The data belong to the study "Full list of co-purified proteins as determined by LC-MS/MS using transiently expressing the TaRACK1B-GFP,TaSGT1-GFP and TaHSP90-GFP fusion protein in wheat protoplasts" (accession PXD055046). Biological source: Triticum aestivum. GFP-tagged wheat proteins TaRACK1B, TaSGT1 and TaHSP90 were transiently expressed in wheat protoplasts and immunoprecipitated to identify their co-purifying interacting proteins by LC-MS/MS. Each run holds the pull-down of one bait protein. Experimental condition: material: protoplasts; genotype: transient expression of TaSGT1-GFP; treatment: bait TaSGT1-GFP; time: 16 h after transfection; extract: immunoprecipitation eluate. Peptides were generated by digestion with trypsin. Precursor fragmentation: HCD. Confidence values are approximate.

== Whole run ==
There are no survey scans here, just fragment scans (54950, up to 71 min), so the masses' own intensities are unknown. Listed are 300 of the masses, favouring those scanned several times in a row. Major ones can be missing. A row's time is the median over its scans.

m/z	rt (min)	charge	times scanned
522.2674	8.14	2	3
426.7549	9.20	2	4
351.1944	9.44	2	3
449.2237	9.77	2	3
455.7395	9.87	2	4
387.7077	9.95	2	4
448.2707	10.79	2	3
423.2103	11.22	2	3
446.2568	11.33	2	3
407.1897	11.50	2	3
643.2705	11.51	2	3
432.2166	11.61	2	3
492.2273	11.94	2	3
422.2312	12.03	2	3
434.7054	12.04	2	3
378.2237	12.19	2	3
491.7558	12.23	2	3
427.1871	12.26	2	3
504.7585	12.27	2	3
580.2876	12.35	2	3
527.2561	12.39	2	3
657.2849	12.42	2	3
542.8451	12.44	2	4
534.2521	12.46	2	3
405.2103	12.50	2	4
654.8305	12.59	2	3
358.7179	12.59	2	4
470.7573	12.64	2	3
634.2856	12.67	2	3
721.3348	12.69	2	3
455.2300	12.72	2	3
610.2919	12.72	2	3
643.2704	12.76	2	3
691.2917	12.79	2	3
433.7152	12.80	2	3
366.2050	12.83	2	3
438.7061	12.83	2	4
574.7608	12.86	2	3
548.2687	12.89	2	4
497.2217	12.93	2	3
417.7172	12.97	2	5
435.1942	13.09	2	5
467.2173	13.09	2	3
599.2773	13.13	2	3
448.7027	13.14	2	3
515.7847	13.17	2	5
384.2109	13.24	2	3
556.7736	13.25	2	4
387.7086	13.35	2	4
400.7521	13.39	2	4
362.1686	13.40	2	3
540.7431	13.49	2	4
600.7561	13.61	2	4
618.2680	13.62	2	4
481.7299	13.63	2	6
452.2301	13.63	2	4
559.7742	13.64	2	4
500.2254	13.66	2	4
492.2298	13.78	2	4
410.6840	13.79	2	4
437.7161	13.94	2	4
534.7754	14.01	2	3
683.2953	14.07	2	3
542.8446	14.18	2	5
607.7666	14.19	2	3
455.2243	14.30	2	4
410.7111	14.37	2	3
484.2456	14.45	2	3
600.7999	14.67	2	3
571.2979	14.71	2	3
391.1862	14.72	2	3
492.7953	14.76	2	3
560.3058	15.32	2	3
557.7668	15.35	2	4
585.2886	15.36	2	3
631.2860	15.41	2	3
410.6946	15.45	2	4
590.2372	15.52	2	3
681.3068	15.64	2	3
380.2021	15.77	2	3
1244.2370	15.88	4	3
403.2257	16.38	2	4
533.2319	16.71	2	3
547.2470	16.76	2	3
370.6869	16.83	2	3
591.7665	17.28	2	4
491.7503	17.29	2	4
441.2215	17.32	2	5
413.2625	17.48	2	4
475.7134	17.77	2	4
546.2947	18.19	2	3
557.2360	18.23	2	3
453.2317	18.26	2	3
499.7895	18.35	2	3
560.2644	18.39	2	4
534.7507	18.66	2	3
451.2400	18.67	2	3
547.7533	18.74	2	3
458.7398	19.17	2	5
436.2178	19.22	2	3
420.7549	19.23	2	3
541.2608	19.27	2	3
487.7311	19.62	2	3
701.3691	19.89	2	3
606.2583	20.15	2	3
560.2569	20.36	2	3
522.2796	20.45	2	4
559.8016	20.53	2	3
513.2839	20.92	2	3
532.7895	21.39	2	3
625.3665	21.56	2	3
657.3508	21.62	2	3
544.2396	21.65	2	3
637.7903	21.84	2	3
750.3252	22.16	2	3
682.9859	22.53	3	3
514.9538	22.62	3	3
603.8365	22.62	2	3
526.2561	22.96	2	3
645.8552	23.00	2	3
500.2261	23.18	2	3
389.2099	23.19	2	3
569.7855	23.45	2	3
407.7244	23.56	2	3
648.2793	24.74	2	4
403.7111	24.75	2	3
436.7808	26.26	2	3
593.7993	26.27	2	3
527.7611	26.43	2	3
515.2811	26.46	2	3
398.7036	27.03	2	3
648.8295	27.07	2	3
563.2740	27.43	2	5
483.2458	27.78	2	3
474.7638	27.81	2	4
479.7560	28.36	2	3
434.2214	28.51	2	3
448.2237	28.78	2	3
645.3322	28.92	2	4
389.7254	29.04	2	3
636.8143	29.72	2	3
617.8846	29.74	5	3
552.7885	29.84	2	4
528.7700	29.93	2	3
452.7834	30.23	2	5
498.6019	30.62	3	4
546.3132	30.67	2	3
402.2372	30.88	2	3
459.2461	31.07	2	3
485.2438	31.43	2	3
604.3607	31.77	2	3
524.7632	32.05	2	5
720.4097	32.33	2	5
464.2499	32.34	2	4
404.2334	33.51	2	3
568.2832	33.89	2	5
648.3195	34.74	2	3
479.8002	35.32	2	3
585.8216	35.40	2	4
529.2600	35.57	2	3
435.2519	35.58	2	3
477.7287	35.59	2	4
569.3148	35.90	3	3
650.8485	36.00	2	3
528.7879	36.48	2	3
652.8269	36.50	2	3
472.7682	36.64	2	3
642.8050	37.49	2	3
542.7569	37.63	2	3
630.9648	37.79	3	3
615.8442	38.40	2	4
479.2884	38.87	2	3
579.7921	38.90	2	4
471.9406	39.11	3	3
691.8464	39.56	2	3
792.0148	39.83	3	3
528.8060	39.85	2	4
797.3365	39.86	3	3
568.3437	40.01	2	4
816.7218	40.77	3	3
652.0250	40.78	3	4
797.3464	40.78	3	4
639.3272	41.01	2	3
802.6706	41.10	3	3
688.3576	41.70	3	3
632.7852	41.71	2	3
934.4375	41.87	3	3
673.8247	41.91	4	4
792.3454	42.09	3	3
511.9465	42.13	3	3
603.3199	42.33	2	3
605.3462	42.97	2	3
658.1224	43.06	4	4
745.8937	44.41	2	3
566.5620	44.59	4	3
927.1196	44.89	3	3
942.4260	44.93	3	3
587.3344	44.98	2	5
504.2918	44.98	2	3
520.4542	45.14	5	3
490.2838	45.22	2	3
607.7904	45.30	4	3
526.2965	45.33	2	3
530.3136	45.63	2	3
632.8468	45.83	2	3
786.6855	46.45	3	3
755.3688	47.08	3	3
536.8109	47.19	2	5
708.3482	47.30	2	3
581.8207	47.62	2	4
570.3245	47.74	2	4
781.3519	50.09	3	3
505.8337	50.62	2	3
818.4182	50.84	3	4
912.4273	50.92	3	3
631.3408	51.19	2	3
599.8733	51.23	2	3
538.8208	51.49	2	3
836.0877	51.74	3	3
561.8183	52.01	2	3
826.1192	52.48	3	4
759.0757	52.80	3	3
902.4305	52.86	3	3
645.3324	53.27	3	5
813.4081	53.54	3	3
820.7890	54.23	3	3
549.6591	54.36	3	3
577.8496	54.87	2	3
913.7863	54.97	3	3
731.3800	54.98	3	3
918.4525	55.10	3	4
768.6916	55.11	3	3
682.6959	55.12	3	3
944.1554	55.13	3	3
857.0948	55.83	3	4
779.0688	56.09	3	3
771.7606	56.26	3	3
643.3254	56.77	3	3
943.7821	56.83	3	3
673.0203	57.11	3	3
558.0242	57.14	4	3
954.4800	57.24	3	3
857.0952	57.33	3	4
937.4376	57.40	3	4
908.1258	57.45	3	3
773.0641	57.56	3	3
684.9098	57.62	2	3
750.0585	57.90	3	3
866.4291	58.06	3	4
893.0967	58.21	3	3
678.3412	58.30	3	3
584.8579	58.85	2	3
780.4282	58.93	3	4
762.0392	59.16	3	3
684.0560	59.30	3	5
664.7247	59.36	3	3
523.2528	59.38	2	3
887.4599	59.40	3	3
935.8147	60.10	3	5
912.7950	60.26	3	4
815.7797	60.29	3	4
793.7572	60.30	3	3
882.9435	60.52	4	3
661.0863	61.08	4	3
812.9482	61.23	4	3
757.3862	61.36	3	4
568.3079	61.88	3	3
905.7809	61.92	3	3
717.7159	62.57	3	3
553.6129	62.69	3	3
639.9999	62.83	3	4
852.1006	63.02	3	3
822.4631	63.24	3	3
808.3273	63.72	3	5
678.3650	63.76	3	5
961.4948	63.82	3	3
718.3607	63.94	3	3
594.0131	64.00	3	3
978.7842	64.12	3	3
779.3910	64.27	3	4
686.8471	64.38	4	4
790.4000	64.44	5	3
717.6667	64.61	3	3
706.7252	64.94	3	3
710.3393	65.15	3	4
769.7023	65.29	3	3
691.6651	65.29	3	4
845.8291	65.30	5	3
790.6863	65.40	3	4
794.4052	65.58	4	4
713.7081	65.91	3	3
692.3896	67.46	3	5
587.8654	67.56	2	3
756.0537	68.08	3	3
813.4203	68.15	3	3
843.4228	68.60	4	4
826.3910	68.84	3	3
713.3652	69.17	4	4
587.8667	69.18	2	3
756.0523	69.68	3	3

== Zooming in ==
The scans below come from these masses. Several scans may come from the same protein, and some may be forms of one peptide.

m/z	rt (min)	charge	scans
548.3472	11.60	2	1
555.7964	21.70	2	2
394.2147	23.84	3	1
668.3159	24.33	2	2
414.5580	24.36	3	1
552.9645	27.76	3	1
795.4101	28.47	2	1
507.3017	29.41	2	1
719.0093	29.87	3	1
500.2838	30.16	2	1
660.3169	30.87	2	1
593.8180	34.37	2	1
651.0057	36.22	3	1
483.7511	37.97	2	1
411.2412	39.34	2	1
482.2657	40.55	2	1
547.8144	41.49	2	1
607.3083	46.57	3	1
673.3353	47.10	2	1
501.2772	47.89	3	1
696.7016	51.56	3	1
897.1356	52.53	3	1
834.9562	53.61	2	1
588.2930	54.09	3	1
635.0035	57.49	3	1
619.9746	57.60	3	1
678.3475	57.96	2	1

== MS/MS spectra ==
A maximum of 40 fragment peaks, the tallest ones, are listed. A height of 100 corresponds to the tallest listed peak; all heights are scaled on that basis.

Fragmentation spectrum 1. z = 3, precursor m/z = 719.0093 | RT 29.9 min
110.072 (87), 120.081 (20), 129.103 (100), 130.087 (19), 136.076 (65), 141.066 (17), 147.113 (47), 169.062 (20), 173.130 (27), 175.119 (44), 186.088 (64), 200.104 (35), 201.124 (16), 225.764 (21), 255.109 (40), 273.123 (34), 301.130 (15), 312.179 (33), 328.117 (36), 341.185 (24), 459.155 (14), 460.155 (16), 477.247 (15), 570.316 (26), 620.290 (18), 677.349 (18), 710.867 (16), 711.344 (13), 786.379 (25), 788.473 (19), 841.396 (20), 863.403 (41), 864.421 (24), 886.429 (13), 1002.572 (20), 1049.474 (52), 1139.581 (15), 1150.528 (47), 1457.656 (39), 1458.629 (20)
Match: ANSLAQLGSYTGEGESDEAKK (90%)
From: Fructose-bisphosphate aldolase (LOC123059824, A0A3B6E9X3)
Marked peaks: 129.103 [y1-H2O]; 130.087 [y1-NH3]; 136.076 [Imm-Y]; 147.113 [y1]; 169.062 [b2-NH3]; 173.130 [int(SL-CO)]; 186.088 [b2]; 200.104 [int(AQ)]; 201.124 [int(SL)]; 255.109 [b3-H2O]; 273.123 [b3]; 677.349 [y6]; 841.396 [y16-NH3 2+]; 863.403 [y8]; 1049.474 [y10]; 1150.528 [y11]; 1457.656 [y14]

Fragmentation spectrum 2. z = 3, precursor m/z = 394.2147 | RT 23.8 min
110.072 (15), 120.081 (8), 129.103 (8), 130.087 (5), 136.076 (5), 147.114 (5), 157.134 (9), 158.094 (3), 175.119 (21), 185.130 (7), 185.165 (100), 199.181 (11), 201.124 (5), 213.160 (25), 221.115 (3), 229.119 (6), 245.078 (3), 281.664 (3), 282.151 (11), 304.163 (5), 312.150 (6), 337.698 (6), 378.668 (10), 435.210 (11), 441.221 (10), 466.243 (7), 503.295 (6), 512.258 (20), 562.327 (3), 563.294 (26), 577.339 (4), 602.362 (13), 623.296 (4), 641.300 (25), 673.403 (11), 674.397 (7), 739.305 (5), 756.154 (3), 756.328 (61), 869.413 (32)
Match: VIVLDEAHER (99%)
From: RNA helicase (CFC21_061834, A0A9R1KHE3)
Marked peaks: 110.072 [Imm-H]; 158.094 [y1-NH3]; 175.119 [y1]; 185.165 [a2]; 201.124 [int(LD-CO)]; 213.160 [b2]; 221.115 [y3 2+]; 229.119 [int(LD)]; 245.078 [int(DE)]; 304.163 [y2]; 312.150 [y5-H2O 2+]; 378.668 [y6 2+]; 435.210 [y7 2+]; 441.221 [y3]; 512.258 [y4]; 623.296 [y5-H2O]; 641.300 [y5]; 739.305 [y6-NH3]; 756.328 [y6]; 869.413 [y7]

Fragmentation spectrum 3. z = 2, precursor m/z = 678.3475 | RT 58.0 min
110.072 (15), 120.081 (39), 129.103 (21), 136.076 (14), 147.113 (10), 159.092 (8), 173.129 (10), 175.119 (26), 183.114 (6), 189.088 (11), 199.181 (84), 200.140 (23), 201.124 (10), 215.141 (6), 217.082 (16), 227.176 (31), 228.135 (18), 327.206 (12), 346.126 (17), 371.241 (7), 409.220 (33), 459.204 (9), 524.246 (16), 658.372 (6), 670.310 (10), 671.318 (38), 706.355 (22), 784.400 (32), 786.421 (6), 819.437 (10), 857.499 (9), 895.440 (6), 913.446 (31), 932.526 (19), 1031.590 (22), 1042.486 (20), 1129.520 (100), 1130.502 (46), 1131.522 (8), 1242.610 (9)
Match: LLSEEIFDFSR (99%)
From: Importin N-terminal domain-containing protein (LOC123087479, A0A3B6HXW9)
Marked peaks: 120.081 [Imm-F]; 173.129 [int(LS-CO)]; 175.119 [y1]; 183.114 [int(LS-H2O)]; 189.088 [int(SE-CO)]; 199.181 [a2]; 201.124 [int(LS)]; 217.082 [int(SE)]; 227.176 [b2]; 346.126 [int(SEE)]; 409.220 [y3]; 524.246 [y4]; 671.318 [y5]; 784.400 [y6]; 895.440 [y7-H2O]; 913.446 [y7]; 1042.486 [y8]; 1129.520 [y9]; 1242.610 [y10]

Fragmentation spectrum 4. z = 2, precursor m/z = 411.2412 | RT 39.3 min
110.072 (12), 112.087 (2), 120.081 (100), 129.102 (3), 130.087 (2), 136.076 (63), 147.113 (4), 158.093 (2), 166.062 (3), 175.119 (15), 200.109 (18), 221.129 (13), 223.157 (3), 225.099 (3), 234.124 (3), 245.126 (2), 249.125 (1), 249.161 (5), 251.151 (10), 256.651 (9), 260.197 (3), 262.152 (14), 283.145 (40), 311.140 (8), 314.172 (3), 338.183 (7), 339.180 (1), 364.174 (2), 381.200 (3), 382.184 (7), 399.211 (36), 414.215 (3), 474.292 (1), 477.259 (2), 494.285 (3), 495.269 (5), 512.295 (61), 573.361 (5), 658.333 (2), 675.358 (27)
Match: TFVDVLK (90%)
From: Fructose-bisphosphate aldolase (LOC123059824, A0A3B6E9X3)
Marked peaks: 120.081 [Imm-F]; 129.102 [y1-H2O]; 130.087 [y1-NH3]; 147.113 [y1]; 221.129 [a2]; 249.125 [b2]; 260.197 [y2]; 314.172 [int(VDV)]; 474.292 [y4]; 573.361 [y5]

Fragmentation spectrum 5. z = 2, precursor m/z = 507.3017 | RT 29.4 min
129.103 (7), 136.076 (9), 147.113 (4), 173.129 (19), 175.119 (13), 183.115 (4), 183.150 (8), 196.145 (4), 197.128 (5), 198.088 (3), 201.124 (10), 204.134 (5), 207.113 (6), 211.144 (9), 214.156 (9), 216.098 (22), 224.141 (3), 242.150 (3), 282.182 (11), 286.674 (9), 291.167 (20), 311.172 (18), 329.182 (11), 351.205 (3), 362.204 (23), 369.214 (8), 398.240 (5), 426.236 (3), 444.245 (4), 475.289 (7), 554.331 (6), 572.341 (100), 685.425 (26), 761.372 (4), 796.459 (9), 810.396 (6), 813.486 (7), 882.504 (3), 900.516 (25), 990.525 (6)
Match: ISQLPLASGK (99%)
From: Adenosine kinase (LOC123144876, A0A3B6QI71)
Marked peaks: 129.103 [y1-H2O]; 147.113 [y1]; 173.129 [a2]; 183.115 [b2-H2O]; 183.150 [int(LP-CO)]; 198.088 [int(SQ-H2O)]; 201.124 [b2]; 204.134 [y2]; 211.144 [int(LP)]; 214.156 [int(QL-CO)]; 216.098 [int(SQ)]; 242.150 [int(QL)]; 282.182 [int(PLA)]; 286.674 [y6 2+]; 291.167 [y3]; 311.172 [b3-H2O]; 329.182 [b3]; 362.204 [y4]; 369.214 [int(PLAS)]; 398.240 [y8-H2O 2+]; 426.236 [int(SQLP)]; 475.289 [y5]; 554.331 [y6-H2O]; 572.341 [y6]; 685.425 [y7]; 796.459 [y8-NH3]; 813.486 [y8]; 882.504 [y9-H2O]; 900.516 [y9]

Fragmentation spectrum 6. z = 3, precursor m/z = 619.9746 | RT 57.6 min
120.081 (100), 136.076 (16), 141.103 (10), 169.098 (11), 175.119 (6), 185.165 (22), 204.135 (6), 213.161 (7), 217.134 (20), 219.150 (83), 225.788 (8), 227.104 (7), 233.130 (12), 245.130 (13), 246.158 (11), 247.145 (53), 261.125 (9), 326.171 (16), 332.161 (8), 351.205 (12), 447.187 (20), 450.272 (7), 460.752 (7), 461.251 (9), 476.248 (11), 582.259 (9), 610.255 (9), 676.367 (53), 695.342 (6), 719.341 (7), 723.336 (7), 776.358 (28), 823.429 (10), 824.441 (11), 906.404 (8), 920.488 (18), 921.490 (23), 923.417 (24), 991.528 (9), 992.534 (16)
Match: VLPYADYIFGNETEAR (90%)
From: Adenosine kinase (LOC123144876, A0A3B6QI71)
Marked peaks: 120.081 [Imm-F]; 136.076 [Imm-Y]; 175.119 [y1]; 185.165 [a2]; 213.161 [b2]; 246.158 [y2]; 332.161 [int(PYA)]; 447.187 [int(PYAD)]; 476.248 [y4]; 610.255 [int(PYADY)]; 719.341 [y6]; 723.336 [int(PYADYI)]; 776.358 [y7]; 906.404 [y8-NH3]; 923.417 [y8]

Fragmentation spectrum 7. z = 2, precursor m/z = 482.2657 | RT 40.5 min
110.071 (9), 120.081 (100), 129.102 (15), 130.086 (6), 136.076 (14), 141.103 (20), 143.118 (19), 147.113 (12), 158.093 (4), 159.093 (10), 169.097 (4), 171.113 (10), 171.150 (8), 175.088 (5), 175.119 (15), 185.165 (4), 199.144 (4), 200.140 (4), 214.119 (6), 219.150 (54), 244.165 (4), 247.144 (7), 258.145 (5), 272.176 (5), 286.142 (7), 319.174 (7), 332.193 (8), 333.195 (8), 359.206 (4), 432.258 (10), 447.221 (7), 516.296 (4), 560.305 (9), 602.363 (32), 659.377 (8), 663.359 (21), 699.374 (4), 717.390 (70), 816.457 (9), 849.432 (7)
Match: FVDGLLGSR (99%)
From: Importin N-terminal domain-containing protein (LOC123087479, A0A3B6HXW9)
Marked peaks: 120.081 [Imm-F]; 158.093 [y1-NH3]; 175.119 [y1]; 219.150 [a2]; 247.144 [b2]; 258.145 [int(LGS)]; 286.142 [int(DGL)]; 319.174 [y3]; 432.258 [y4]; 602.363 [y6]; 699.374 [y7-H2O]; 717.390 [y7]; 816.457 [y8]
Looks chimeric with: AVLGEGASVVLDGQK, 3+, precursor 481.60. Ions: 147.113 [y1]; 171.113 [b2]; 332.193 [y3]; 447.221 [y4]; 560.305 [y5]; 659.377 [y6]

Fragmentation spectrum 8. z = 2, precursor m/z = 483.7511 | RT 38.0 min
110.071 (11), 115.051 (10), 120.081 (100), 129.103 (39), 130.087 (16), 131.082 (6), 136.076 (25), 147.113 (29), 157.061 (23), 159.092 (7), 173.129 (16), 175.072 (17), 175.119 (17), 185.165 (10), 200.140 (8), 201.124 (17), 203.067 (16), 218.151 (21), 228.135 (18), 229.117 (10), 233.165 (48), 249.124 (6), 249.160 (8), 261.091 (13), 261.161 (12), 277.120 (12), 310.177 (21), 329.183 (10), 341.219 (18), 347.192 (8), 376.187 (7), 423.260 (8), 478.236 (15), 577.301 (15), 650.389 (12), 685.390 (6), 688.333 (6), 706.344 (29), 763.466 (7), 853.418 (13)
Match: LFEVMEAK (99%)
From: Uridine 5'-monophosphate synthase (LOC123072523, A0A9R1FQX6)
Marked peaks: 120.081 [Imm-F]; 129.103 [y1-H2O]; 130.087 [y1-NH3]; 147.113 [y1]; 200.140 [y2-H2O]; 201.124 [y2-NH3]; 218.151 [y2]; 229.117 [int(EV)]; 233.165 [a2]; 249.124 [int(FE-CO)]; 261.091 [int(ME)]; 261.161 [b2]; 277.120 [int(FE)]; 329.183 [y3-H2O]; 347.192 [y3]; 376.187 [int(FEV)]; 478.236 [y4]; 577.301 [y5]; 688.333 [y6-H2O]; 706.344 [y6]; 853.418 [y7]

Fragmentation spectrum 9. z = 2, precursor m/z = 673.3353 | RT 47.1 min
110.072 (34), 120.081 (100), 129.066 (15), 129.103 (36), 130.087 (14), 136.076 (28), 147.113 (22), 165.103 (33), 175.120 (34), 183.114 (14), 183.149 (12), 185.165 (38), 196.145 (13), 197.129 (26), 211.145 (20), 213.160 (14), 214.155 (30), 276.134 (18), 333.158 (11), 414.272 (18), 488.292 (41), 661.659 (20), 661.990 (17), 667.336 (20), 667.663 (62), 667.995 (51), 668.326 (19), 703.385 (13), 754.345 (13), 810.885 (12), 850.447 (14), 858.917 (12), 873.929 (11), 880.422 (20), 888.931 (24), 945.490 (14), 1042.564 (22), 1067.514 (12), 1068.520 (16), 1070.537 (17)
Match: FQGYFSGAPLMK (99%)
From: RNA helicase (CFC21_061834, A0A9R1KHE3)
Marked peaks: 120.081 [Imm-F]; 129.103 [y1-H2O]; 130.087 [y1-NH3]; 136.076 [Imm-Y]; 147.113 [y1]; 276.134 [b2]; 333.158 [b3]; 488.292 [y4]; 703.385 [y7]; 850.447 [y8]; 1068.520 [b10]; 1070.537 [y10]

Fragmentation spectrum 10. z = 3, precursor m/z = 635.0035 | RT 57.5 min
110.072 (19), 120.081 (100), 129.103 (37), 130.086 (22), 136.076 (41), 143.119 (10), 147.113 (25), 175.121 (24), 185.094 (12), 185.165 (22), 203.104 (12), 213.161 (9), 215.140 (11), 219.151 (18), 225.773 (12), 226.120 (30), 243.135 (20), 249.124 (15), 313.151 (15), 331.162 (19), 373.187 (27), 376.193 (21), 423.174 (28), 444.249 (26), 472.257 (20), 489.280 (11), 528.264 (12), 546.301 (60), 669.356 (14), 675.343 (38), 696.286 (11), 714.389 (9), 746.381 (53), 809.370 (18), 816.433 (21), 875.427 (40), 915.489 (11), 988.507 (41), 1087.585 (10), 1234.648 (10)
Match: TTQIPQFVLEAEGLSNR (99%)
From: RNA helicase (CFC21_061834, A0A9R1KHE3)
Marked peaks: 120.081 [Imm-F]; 175.121 [y1]; 185.094 [b2-H2O]; 185.165 [int(VL-CO)]; 203.104 [b2]; 213.161 [int(VL)]; 215.140 [int(LE-CO)]; 226.120 [int(PQ)]; 243.135 [int(LE)]; 313.151 [b3-H2O]; 331.162 [b3]; 373.187 [int(PQF)]; 376.193 [y3]; 444.249 [b4]; 472.257 [y4-NH3]; 489.280 [y4]; 546.301 [y5]; 669.356 [b6]; 675.343 [y6]; 714.389 [int(PQFVLE)]; 746.381 [y7]; 816.433 [b7]; 875.427 [y8]; 915.489 [b8]; 988.507 [y9]; 1087.585 [y10]; 1234.648 [y11]

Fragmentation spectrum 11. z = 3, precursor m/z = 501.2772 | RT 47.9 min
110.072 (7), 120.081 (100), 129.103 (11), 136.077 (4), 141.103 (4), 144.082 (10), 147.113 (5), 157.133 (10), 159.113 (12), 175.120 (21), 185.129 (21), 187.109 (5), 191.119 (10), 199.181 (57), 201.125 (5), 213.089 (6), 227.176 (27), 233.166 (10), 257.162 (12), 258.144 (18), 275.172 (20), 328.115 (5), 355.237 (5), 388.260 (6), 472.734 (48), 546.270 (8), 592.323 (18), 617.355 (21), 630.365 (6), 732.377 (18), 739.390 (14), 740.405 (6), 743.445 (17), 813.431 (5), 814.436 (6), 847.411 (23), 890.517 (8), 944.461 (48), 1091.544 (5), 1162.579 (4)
Match: unknown

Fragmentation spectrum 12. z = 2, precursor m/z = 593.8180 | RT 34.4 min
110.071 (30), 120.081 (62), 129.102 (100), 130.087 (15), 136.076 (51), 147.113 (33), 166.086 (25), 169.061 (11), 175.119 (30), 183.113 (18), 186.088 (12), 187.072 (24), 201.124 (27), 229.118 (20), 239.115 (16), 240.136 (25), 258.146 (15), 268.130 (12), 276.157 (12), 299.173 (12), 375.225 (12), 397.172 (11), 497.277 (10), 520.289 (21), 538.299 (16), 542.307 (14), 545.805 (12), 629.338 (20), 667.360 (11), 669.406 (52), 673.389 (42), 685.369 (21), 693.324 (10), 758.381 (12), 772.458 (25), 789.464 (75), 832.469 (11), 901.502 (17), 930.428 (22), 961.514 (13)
Match: EGVEVGQLVEK (99%)
From: Stress-response A/B barrel domain-containing protein (LOC123187977, A0A3B6AVT9)
Marked peaks: 129.102 [y1-H2O]; 130.087 [y1-NH3]; 147.113 [y1]; 169.061 [b2-H2O]; 187.072 [b2]; 258.146 [a3]; 268.130 [b3-H2O]; 276.157 [y2]; 299.173 [int(GQL)]; 375.225 [y3]; 397.172 [b4-H2O]; 520.289 [y10-H2O 2+]; 673.389 [y6]; 772.458 [y7]; 901.502 [y8]

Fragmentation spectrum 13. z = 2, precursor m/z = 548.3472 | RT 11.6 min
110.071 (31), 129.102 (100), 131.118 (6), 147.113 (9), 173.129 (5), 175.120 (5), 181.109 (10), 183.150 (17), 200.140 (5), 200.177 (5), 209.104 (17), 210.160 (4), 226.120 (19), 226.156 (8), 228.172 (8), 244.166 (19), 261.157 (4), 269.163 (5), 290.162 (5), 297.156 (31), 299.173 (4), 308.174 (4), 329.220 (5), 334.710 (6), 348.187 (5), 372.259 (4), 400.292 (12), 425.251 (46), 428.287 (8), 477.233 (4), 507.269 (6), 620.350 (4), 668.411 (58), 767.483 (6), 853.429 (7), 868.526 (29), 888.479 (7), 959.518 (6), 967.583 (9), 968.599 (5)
Match: KVTVPGAAKPK (99%)
From: Uridine 5'-monophosphate synthase (LOC123072523, A0A9R1FQX6)
Marked peaks: 129.102 [y1-H2O]; 147.113 [y1]; 200.177 [a2]; 210.160 [b2-H2O]; 226.120 [int(PGA)]; 226.156 [y2-H2O]; 228.172 [b2]; 244.166 [y2]; 297.156 [int(PGAA)]; 329.220 [b3]; 334.710 [y7 2+]; 372.259 [y3]; 400.292 [a4]; 425.251 [int(PGAAK)]; 428.287 [b4]; 668.411 [y7]; 767.483 [y8]; 868.526 [y9]; 967.583 [y10]

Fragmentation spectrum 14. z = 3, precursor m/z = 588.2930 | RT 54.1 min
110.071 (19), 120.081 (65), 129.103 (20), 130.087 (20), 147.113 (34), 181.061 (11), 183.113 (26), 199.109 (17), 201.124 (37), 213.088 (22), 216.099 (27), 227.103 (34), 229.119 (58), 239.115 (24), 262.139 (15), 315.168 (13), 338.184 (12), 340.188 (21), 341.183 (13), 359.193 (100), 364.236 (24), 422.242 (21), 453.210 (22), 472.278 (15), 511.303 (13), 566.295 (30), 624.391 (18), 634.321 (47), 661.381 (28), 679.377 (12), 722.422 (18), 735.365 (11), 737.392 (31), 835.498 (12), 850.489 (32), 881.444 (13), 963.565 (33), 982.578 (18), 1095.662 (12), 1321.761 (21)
Match: THVDILSDFTPDFGAK (99%)
From: Uridine 5'-monophosphate synthase (LOC123072523, A0A9R1FQX6)
Marked peaks: 110.071 [Imm-H]; 120.081 [Imm-F]; 129.103 [y1-H2O]; 130.087 [y1-NH3]; 147.113 [y1]; 201.124 [y2-NH3]; 239.115 [b2]; 338.184 [b3]; 340.188 [b6 2+]; 422.242 [y4]; 453.210 [b4]; 566.295 [b5]; 634.321 [y6]; 679.377 [b6]; 735.365 [y7]; 881.444 [b8]

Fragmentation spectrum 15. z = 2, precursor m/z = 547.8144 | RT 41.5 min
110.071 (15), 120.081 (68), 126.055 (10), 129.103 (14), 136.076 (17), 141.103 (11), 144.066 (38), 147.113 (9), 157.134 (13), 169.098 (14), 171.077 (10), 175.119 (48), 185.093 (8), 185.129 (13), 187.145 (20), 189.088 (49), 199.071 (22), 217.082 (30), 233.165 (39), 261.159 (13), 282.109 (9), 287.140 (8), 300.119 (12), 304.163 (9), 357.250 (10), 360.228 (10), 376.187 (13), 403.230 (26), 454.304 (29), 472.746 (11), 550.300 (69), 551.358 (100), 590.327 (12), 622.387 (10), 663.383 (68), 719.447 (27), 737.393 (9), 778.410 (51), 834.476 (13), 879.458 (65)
Match: IFDPAPPPLK (99%)
From: RNA helicase (CFC21_061834, A0A9R1KHE3)
Marked peaks: 120.081 [Imm-F]; 129.103 [y1-H2O]; 147.113 [y1]; 233.165 [a2]; 261.159 [b2]; 357.250 [y3]; 360.228 [y7 2+]; 376.187 [b3]; 454.304 [y4]; 551.358 [y5]; 622.387 [y6]; 719.447 [y7]; 834.476 [y8]
Looks chimeric with: DTTDLFVER, 2+, precursor 548.27. Ions: 175.119 [y1]; 217.082 [b2]; 304.163 [y2]; 403.230 [y3]; 550.300 [y4]; 663.383 [y5]; 778.410 [y6]; 879.458 [y7]

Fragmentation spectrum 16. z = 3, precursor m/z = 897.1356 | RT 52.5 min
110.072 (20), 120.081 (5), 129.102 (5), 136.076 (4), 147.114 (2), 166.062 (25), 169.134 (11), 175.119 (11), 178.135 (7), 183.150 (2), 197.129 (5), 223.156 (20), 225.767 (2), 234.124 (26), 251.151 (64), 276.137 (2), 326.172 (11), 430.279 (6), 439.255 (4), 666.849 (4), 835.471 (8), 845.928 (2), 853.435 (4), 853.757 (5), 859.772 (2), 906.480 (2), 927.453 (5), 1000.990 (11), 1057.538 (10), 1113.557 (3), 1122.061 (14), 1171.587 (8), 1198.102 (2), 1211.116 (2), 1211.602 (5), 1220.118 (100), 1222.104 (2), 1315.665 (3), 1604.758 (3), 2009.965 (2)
Match: LHPVEIFYTQEPERDYLEAAIR (90%)
From: RNA helicase (CFC21_061834, A0A9R1KHE3)
Marked peaks: 110.072 [Imm-H]; 120.081 [Imm-F]; 136.076 [Imm-Y]; 169.134 [int(PV-CO)]; 175.119 [y1]; 197.129 [int(PV)]; 223.156 [a2]; 251.151 [b2]; 326.172 [int(PVE)]; 430.279 [y4]; 439.255 [int(PVEI)]; 666.849 [y11 2+]; 835.471 [y7]; 845.928 [y14 2+]; 927.453 [y15 2+]; 1000.990 [y16 2+]; 1057.538 [y17 2+]; 1113.557 [y18-NH3 2+]; 1122.061 [y18 2+]; 1171.587 [y19 2+]; 1211.116 [y20-H2O 2+]; 1211.602 [b10-NH3]; 1220.118 [y20 2+]; 1315.665 [y11-NH3]

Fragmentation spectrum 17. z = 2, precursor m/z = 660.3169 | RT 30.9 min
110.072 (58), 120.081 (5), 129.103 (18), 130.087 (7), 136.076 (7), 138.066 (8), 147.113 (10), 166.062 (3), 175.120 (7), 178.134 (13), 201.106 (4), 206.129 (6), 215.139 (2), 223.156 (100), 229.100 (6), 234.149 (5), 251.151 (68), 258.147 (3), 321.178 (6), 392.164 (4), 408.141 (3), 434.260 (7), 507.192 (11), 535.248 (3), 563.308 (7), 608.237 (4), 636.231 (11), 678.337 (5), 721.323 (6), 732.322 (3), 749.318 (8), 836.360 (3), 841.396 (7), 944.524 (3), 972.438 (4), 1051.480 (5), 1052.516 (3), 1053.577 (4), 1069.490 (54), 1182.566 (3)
Match: HLPMYDELSSK (99%)
From: Adenosine kinase (LOC123144876, A0A3B6QI71)
Marked peaks: 110.072 [Imm-H]; 129.103 [y1-H2O]; 130.087 [y1-NH3]; 136.076 [Imm-Y]; 147.113 [y1]; 201.106 [int(PM-CO)]; 223.156 [a2]; 229.100 [int(PM)]; 234.149 [y2]; 251.151 [b2]; 321.178 [y3]; 392.164 [int(PMY)]; 408.141 [int(YDE)]; 434.260 [y4]; 507.192 [int(PMYD)]; 535.248 [y9 2+]; 563.308 [y5]; 636.231 [int(PMYDE)]; 678.337 [y6]; 749.318 [int(PMYDEL)]; 841.396 [y7]; 972.438 [y8]; 1051.480 [y9-H2O]; 1069.490 [y9]; 1182.566 [y10]

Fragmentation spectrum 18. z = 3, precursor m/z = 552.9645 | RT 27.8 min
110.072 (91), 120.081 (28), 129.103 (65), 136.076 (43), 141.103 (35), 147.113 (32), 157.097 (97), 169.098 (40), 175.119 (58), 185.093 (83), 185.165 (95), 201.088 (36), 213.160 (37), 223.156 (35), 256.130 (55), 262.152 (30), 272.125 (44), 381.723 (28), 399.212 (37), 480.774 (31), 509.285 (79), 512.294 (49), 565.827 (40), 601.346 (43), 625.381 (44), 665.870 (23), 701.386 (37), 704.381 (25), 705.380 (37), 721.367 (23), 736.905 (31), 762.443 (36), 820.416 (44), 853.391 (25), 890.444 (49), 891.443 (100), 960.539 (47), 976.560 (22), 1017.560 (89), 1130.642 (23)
Match: SPAAEALGPTHLLHSR (99%)
From: Stress-response A/B barrel domain-containing protein (LOC123187977, A0A3B6AVT9)
Marked peaks: 110.072 [Imm-H]; 141.103 [int(PA-CO)]; 157.097 [a2]; 169.098 [int(PA)]; 175.119 [y1]; 185.093 [b2]; 201.088 [int(AE)]; 256.130 [b3]; 262.152 [y2]; 272.125 [int(AAE)]; 381.723 [y6 2+]; 399.212 [y3]; 480.774 [y8 2+]; 509.285 [y9 2+]; 512.294 [y4]; 565.827 [y10 2+]; 601.346 [y11 2+]; 625.381 [y5]; 665.870 [y12 2+]; 701.386 [y13 2+]; 736.905 [y14 2+]; 762.443 [y6]; 960.539 [y8]; 1017.560 [y9]; 1130.642 [y10]

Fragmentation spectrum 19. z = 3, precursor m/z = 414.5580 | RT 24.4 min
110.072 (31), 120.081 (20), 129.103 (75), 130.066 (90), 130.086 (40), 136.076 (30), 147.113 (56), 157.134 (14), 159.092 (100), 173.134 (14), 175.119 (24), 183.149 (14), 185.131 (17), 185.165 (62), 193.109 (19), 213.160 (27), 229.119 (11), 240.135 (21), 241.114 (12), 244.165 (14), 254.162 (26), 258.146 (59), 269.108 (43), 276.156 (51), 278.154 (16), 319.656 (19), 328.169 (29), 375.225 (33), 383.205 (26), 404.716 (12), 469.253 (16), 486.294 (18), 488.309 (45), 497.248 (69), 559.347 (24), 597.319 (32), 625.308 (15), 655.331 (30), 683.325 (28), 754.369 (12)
Match: RPENWALVEK (99%)
From: a variant or close relative of Adenosine kinase (LOC123144876, A0A3B6QI71)
Marked peaks: 129.103 [y1-H2O]; 130.086 [y1-NH3]; 147.113 [y1]; 157.134 [int(AL-CO)]; 159.092 [Imm-W]; 185.131 [int(AL)]; 185.165 [int(LV-CO)]; 213.160 [int(LV)]; 229.119 [int(VE)]; 254.162 [b2]; 258.146 [y2-H2O]; 276.156 [y2]; 375.225 [y3]; 383.205 [b3]; 469.253 [a4]; 488.309 [y4]; 497.248 [b4]; 559.347 [y5]; 655.331 [a5]; 683.325 [b5]; 754.369 [b6]

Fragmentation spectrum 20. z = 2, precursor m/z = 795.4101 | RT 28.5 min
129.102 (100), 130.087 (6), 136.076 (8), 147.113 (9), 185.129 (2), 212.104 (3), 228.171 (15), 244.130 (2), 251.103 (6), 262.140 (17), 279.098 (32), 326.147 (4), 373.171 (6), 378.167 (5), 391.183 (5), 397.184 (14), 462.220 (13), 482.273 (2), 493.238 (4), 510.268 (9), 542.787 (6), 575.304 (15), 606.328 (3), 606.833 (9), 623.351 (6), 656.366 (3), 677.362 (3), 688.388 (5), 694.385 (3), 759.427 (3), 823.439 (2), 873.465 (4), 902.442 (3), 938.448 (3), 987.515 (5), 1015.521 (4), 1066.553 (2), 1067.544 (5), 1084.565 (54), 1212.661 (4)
Match: YDVKPNNAILAEDK (99%)
From: Adenosine kinase (LOC123144876, A0A3B6QI71)
Marked peaks: 129.102 [y1-H2O]; 130.087 [y1-NH3]; 136.076 [Imm-Y]; 147.113 [y1]; 185.129 [int(AI)]; 212.104 [int(PN)]; 228.171 [int(VK)]; 244.130 [y2-H2O]; 251.103 [a2]; 262.140 [y2]; 279.098 [b2]; 326.147 [int(PNN)]; 373.171 [y3-H2O]; 378.167 [b3]; 391.183 [y3]; 397.184 [int(PNNA)]; 462.220 [y4]; 510.268 [int(PNNAI)]; 542.787 [y10 2+]; 575.304 [y5]; 606.833 [y11 2+]; 623.351 [int(PNNAIL)]; 656.366 [y12 2+]; 688.388 [y6]; 759.427 [y7]; 873.465 [y8]; 902.442 [b8]; 987.515 [y9]; 1015.521 [b9]; 1066.553 [y10-H2O]; 1067.544 [y10-NH3]; 1084.565 [y10]; 1212.661 [y11]

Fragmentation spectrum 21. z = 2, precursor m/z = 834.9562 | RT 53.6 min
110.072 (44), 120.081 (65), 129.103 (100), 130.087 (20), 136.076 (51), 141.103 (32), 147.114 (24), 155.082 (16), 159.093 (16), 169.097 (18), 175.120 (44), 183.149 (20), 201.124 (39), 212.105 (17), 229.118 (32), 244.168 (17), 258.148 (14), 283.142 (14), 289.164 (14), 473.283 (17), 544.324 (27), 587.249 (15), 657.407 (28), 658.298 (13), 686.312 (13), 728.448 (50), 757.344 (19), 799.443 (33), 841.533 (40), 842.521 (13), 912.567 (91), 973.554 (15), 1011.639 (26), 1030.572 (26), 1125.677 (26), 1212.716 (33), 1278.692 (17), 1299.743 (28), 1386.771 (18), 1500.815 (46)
Match: APGGSSSNVALALAALGGR (99%)
From: Carbohydrate kinase PfkB domain-containing protein (CAMPLR22A2D_LOCUS142, A0A9R1EM76)
Marked peaks: 141.103 [a2]; 155.082 [int(PG)]; 169.097 [b2]; 175.120 [y1]; 212.105 [int(PGG)]; 283.142 [b4]; 289.164 [y3]; 473.283 [y5]; 544.324 [y6]; 657.407 [y7]; 728.448 [y8]; 757.344 [b9]; 799.443 [y18 2+]; 841.533 [y9]; 912.567 [y10]; 1011.639 [y11]; 1125.677 [y12]; 1212.716 [y13]; 1299.743 [y14]; 1386.771 [y15]; 1500.815 [y17]

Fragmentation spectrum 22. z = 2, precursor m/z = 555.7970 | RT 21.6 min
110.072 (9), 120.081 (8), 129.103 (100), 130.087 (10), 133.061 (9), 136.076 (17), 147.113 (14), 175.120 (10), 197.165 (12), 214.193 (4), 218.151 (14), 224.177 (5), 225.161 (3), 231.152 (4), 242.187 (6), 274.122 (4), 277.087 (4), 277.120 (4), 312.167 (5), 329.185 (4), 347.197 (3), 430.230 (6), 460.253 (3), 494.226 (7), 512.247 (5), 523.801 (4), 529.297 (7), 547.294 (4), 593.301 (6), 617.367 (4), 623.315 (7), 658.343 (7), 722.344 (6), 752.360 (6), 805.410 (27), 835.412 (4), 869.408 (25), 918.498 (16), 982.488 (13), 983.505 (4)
Compared with scan 8, the neutral mass is about 144.09 Da heavier. The peaks in common include that scan's y1, y2 and y3.
Match: KLFEVM(+15.99)EAK (99%)
From: Uridine 5'-monophosphate synthase (LOC123072523, A0A9R1FQX6)
Marked peaks: 120.081 [Imm-F]; 129.103 [y1-H2O]; 130.087 [y1-NH3]; 147.113 [y1]; 214.193 [a2]; 218.151 [y2]; 224.177 [b2-H2O]; 225.161 [b2-NH3]; 242.187 [b2]; 329.185 [y3-H2O]; 347.197 [y3]; 430.230 [y4-CH4SO]; 494.226 [y4]; 523.801 [p-CH4SO 2+]; 529.297 [y5-CH4SO]; 547.294 [p-NH3 2+]; 593.301 [y5]; 617.367 [b5]; 658.343 [y6-CH4SO]; 722.344 [y6]; 805.410 [y7-CH4SO]; 869.408 [y7]; 918.498 [y8-CH4SO]; 982.488 [y8]

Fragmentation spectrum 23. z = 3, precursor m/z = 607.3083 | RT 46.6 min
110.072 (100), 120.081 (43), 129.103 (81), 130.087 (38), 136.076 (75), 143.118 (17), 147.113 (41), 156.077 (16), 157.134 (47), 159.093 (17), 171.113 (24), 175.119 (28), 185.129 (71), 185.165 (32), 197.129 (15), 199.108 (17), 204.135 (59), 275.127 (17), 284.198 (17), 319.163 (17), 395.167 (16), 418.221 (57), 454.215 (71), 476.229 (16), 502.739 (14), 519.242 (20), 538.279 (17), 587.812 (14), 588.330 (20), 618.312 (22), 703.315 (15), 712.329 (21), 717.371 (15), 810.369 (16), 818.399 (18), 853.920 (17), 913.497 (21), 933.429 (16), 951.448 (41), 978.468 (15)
Match: IAVITQGADPVVVAEDGK, carrying a calcium ion in place of two protons (+37.947 Da) at an undetermined site (90%)
From: Adenosine kinase (LOC123144876, A0A3B6QI71)
Marked peaks: 129.103 [y1-H2O]; 130.087 [y1-NH3]; 147.113 [y1]; 157.134 [a2]; 185.129 [b2]; 204.135 [y2]; 284.198 [b3]; 319.163 [y3]; 519.242 [y5]; 618.312 [y6]; 703.315 [y14-H2O 2+]; 712.329 [y14 2+]; 818.399 [y16 2+]; 853.920 [y17 2+]; 913.497 [y9]

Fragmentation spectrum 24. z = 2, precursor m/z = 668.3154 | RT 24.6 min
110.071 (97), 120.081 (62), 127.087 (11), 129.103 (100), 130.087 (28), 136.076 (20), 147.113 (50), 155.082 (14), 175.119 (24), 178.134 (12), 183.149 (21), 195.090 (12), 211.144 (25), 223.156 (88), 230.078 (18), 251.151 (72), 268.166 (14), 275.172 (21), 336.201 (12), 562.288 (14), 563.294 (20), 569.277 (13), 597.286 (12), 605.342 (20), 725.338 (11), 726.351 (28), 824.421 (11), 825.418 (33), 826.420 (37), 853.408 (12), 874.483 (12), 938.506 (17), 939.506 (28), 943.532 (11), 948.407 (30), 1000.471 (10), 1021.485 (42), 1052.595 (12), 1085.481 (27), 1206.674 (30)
Compared with scan 17, the neutral mass is about 16.00 Da heavier. The peaks in common include scan 17's b2, y1 and y5. Shifted by that mass: scan 17's y9 to 1085.481.
Match: HLPM(+15.99)YDELSSK (90%)
From: Adenosine kinase (LOC123144876, A0A3B6QI71)
Marked peaks: 110.071 [Imm-H]; 129.103 [y1-H2O]; 130.087 [y1-NH3]; 136.076 [Imm-Y]; 147.113 [y1]; 223.156 [a2]; 251.151 [b2]; 563.294 [y5]; 1021.485 [y9-CH4SO]; 1085.481 [y9]

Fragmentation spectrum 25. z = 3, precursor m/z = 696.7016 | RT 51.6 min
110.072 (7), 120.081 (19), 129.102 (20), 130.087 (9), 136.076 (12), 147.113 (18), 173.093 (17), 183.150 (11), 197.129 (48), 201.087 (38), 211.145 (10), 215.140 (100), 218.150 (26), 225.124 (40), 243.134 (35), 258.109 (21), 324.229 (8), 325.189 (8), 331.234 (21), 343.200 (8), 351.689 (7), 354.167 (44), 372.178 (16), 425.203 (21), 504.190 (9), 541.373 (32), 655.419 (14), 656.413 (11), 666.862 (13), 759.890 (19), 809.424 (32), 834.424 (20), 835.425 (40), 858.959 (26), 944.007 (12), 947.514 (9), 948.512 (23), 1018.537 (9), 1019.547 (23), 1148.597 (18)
Match: AEGLVVADAFVVVDREQGGR at M+1 (90%)
From: Uridine 5'-monophosphate synthase (LOC123072523, A0A9R1FQX6)
Marked peaks: 120.081 [Imm-F]; 173.093 [a2]; 201.087 [b2]; 258.109 [b3]; 351.689 [y6 2+]; 666.862 [y12 2+]; 759.890 [y14 2+]; 809.424 [y15 2+]; 858.959 [y16 2+]; 944.007 [y18 2+]

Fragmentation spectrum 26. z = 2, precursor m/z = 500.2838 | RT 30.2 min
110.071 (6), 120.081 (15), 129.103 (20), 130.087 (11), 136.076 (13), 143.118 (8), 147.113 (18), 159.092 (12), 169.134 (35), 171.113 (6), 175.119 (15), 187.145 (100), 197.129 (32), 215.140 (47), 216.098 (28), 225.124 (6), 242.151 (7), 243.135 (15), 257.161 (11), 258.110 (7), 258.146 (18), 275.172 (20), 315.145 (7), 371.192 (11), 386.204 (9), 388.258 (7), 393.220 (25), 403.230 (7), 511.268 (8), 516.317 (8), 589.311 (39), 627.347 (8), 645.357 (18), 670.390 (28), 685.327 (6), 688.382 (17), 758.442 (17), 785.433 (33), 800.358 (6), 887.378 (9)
Match: TLPVWQQK (99%)
From: RNA helicase (CFC21_061834, A0A9R1KHE3)
Marked peaks: 129.103 [y1-H2O]; 130.087 [y1-NH3]; 147.113 [y1]; 159.092 [Imm-W]; 187.145 [a2]; 197.129 [b2-H2O]; 215.140 [b2]; 257.161 [y2-H2O]; 258.146 [y2-NH3]; 275.172 [y2]; 315.145 [int(WQ)]; 386.204 [y3-NH3]; 393.220 [y6 2+]; 403.230 [y3]; 511.268 [int(PVWQ)]; 589.311 [y4]; 688.382 [y5]; 785.433 [y6]

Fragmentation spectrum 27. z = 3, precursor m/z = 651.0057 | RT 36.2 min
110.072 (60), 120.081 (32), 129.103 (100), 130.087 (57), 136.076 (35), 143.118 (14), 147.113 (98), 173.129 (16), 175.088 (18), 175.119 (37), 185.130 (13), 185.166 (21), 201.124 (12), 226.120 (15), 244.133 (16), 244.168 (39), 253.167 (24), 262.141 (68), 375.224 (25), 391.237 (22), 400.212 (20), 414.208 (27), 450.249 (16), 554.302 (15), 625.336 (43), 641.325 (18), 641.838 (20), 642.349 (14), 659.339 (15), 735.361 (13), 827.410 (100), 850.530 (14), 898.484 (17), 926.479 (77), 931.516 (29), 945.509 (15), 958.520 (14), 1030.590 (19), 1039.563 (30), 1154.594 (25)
Match: AVNHIWQVGTSVTAGAPDK (60%)
From: DOMON domain-containing protein (CFC21_097587, A0A9R1MZT8), if the peptide is right
Marked peaks: 110.072 [Imm-H]; 129.103 [y1-H2O]; 130.087 [y1-NH3]; 143.118 [a2]; 147.113 [y1]; 226.120 [int(GAP)]; 244.133 [y5 2+]; 262.141 [y2]; 414.208 [y9-H2O 2+]; 641.325 [y7-H2O]; 659.339 [y7]; 827.410 [y9-H2O]

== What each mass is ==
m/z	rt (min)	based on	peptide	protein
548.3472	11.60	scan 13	KVTVPGAAKPK	Uridine 5'-monophosphate synthase (A0A9R1FQX6)
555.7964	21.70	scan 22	KLFEVM(+15.99)EAK	Uridine 5'-monophosphate synthase (A0A9R1FQX6)
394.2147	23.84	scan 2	VIVLDEAHER	RNA helicase (A0A9R1KHE3)
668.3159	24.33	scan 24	HLPM(+15.99)YDELSSK	Adenosine kinase (A0A3B6QI71)
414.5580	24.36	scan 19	RPENWALVEK	a variant or close relative of Adenosine kinase (A0A3B6QI71)
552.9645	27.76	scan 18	SPAAEALGPTHLLHSR	Stress-response A/B barrel domain-containing protein (A0A3B6AVT9)
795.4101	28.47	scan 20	YDVKPNNAILAEDK	Adenosine kinase (A0A3B6QI71)
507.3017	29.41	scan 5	ISQLPLASGK	Adenosine kinase (A0A3B6QI71)
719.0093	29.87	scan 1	ANSLAQLGSYTGEGESDEAKK	Fructose-bisphosphate aldolase (A0A3B6E9X3)
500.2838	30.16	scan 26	TLPVWQQK	RNA helicase (A0A9R1KHE3)
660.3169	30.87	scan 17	HLPMYDELSSK	Adenosine kinase (A0A3B6QI71)
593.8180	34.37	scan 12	EGVEVGQLVEK	Stress-response A/B barrel domain-containing protein (A0A3B6AVT9)
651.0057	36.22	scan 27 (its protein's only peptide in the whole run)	AVNHIWQVGTSVTAGAPDK (uncertain)	DOMON domain-containing protein (A0A9R1MZT8), if the peptide is right (rests on one peptide)
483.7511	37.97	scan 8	LFEVMEAK	Uridine 5'-monophosphate synthase (A0A9R1FQX6)
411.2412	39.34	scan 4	TFVDVLK	Fructose-bisphosphate aldolase (A0A3B6E9X3)
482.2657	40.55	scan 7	FVDGLLGSR	Importin N-terminal domain-containing protein (A0A3B6HXW9)
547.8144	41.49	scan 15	IFDPAPPPLK	RNA helicase (A0A9R1KHE3)
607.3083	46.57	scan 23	IAVITQGADPVVVAEDGK plus a calcium ion in place of two protons (+37.947 Da), site not determined	Adenosine kinase (A0A3B6QI71)
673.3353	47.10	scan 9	FQGYFSGAPLMK	RNA helicase (A0A9R1KHE3)
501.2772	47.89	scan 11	unassigned	-
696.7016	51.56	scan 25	AEGLVVADAFVVVDREQGGR at M+1	Uridine 5'-monophosphate synthase (A0A9R1FQX6)
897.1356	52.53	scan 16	LHPVEIFYTQEPERDYLEAAIR	RNA helicase (A0A9R1KHE3)
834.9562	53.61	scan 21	APGGSSSNVALALAALGGR	Carbohydrate kinase PfkB domain-containing protein (A0A9R1EM76)
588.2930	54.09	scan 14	THVDILSDFTPDFGAK	Uridine 5'-monophosphate synthase (A0A9R1FQX6)
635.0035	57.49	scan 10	TTQIPQFVLEAEGLSNR	RNA helicase (A0A9R1KHE3)
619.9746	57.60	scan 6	VLPYADYIFGNETEAR	Adenosine kinase (A0A3B6QI71)
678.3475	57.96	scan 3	LLSEEIFDFSR	Importin N-terminal domain-containing protein (A0A3B6HXW9)

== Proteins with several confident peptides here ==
- Scans 1 and 4: 2 peptides of Fructose-bisphosphate aldolase (LOC123059824, A0A3B6E9X3). These scans cover residues 156-162 and 394-414 of its 423 residues.
- Scans 2, 9, 10, 15, 16 and 26: 6 peptides of RNA helicase (CFC21_061834, A0A9R1KHE3). These scans cover residues 63-70, 94-110, 181-190, 225-236, 241-262 and 324-333 of its 721 residues.
- Scans 3 and 7: 2 peptides of Importin N-terminal domain-containing protein (LOC123087479, A0A3B6HXW9). These scans cover residues 163-173 and 998-1006 of its 1069 residues.
- Scans 5, 6, 17, 19, 20, 23 and 24: 6 peptides of Adenosine kinase (LOC123144876, A0A3B6QI71) or of its close relatives.
- Scans 8, 13, 14, 22 and 25: 5 peptides of Uridine 5'-monophosphate synthase (LOC123072523, A0A9R1FQX6). These scans cover residues 137-156, 202-212, 232-240 and 272-287 of its 473 residues.
- Scans 12 and 18: 2 peptides of Stress-response A/B barrel domain-containing protein (LOC123187977, A0A3B6AVT9). These scans cover residues 103-118 and 179-189 of its 271 residues.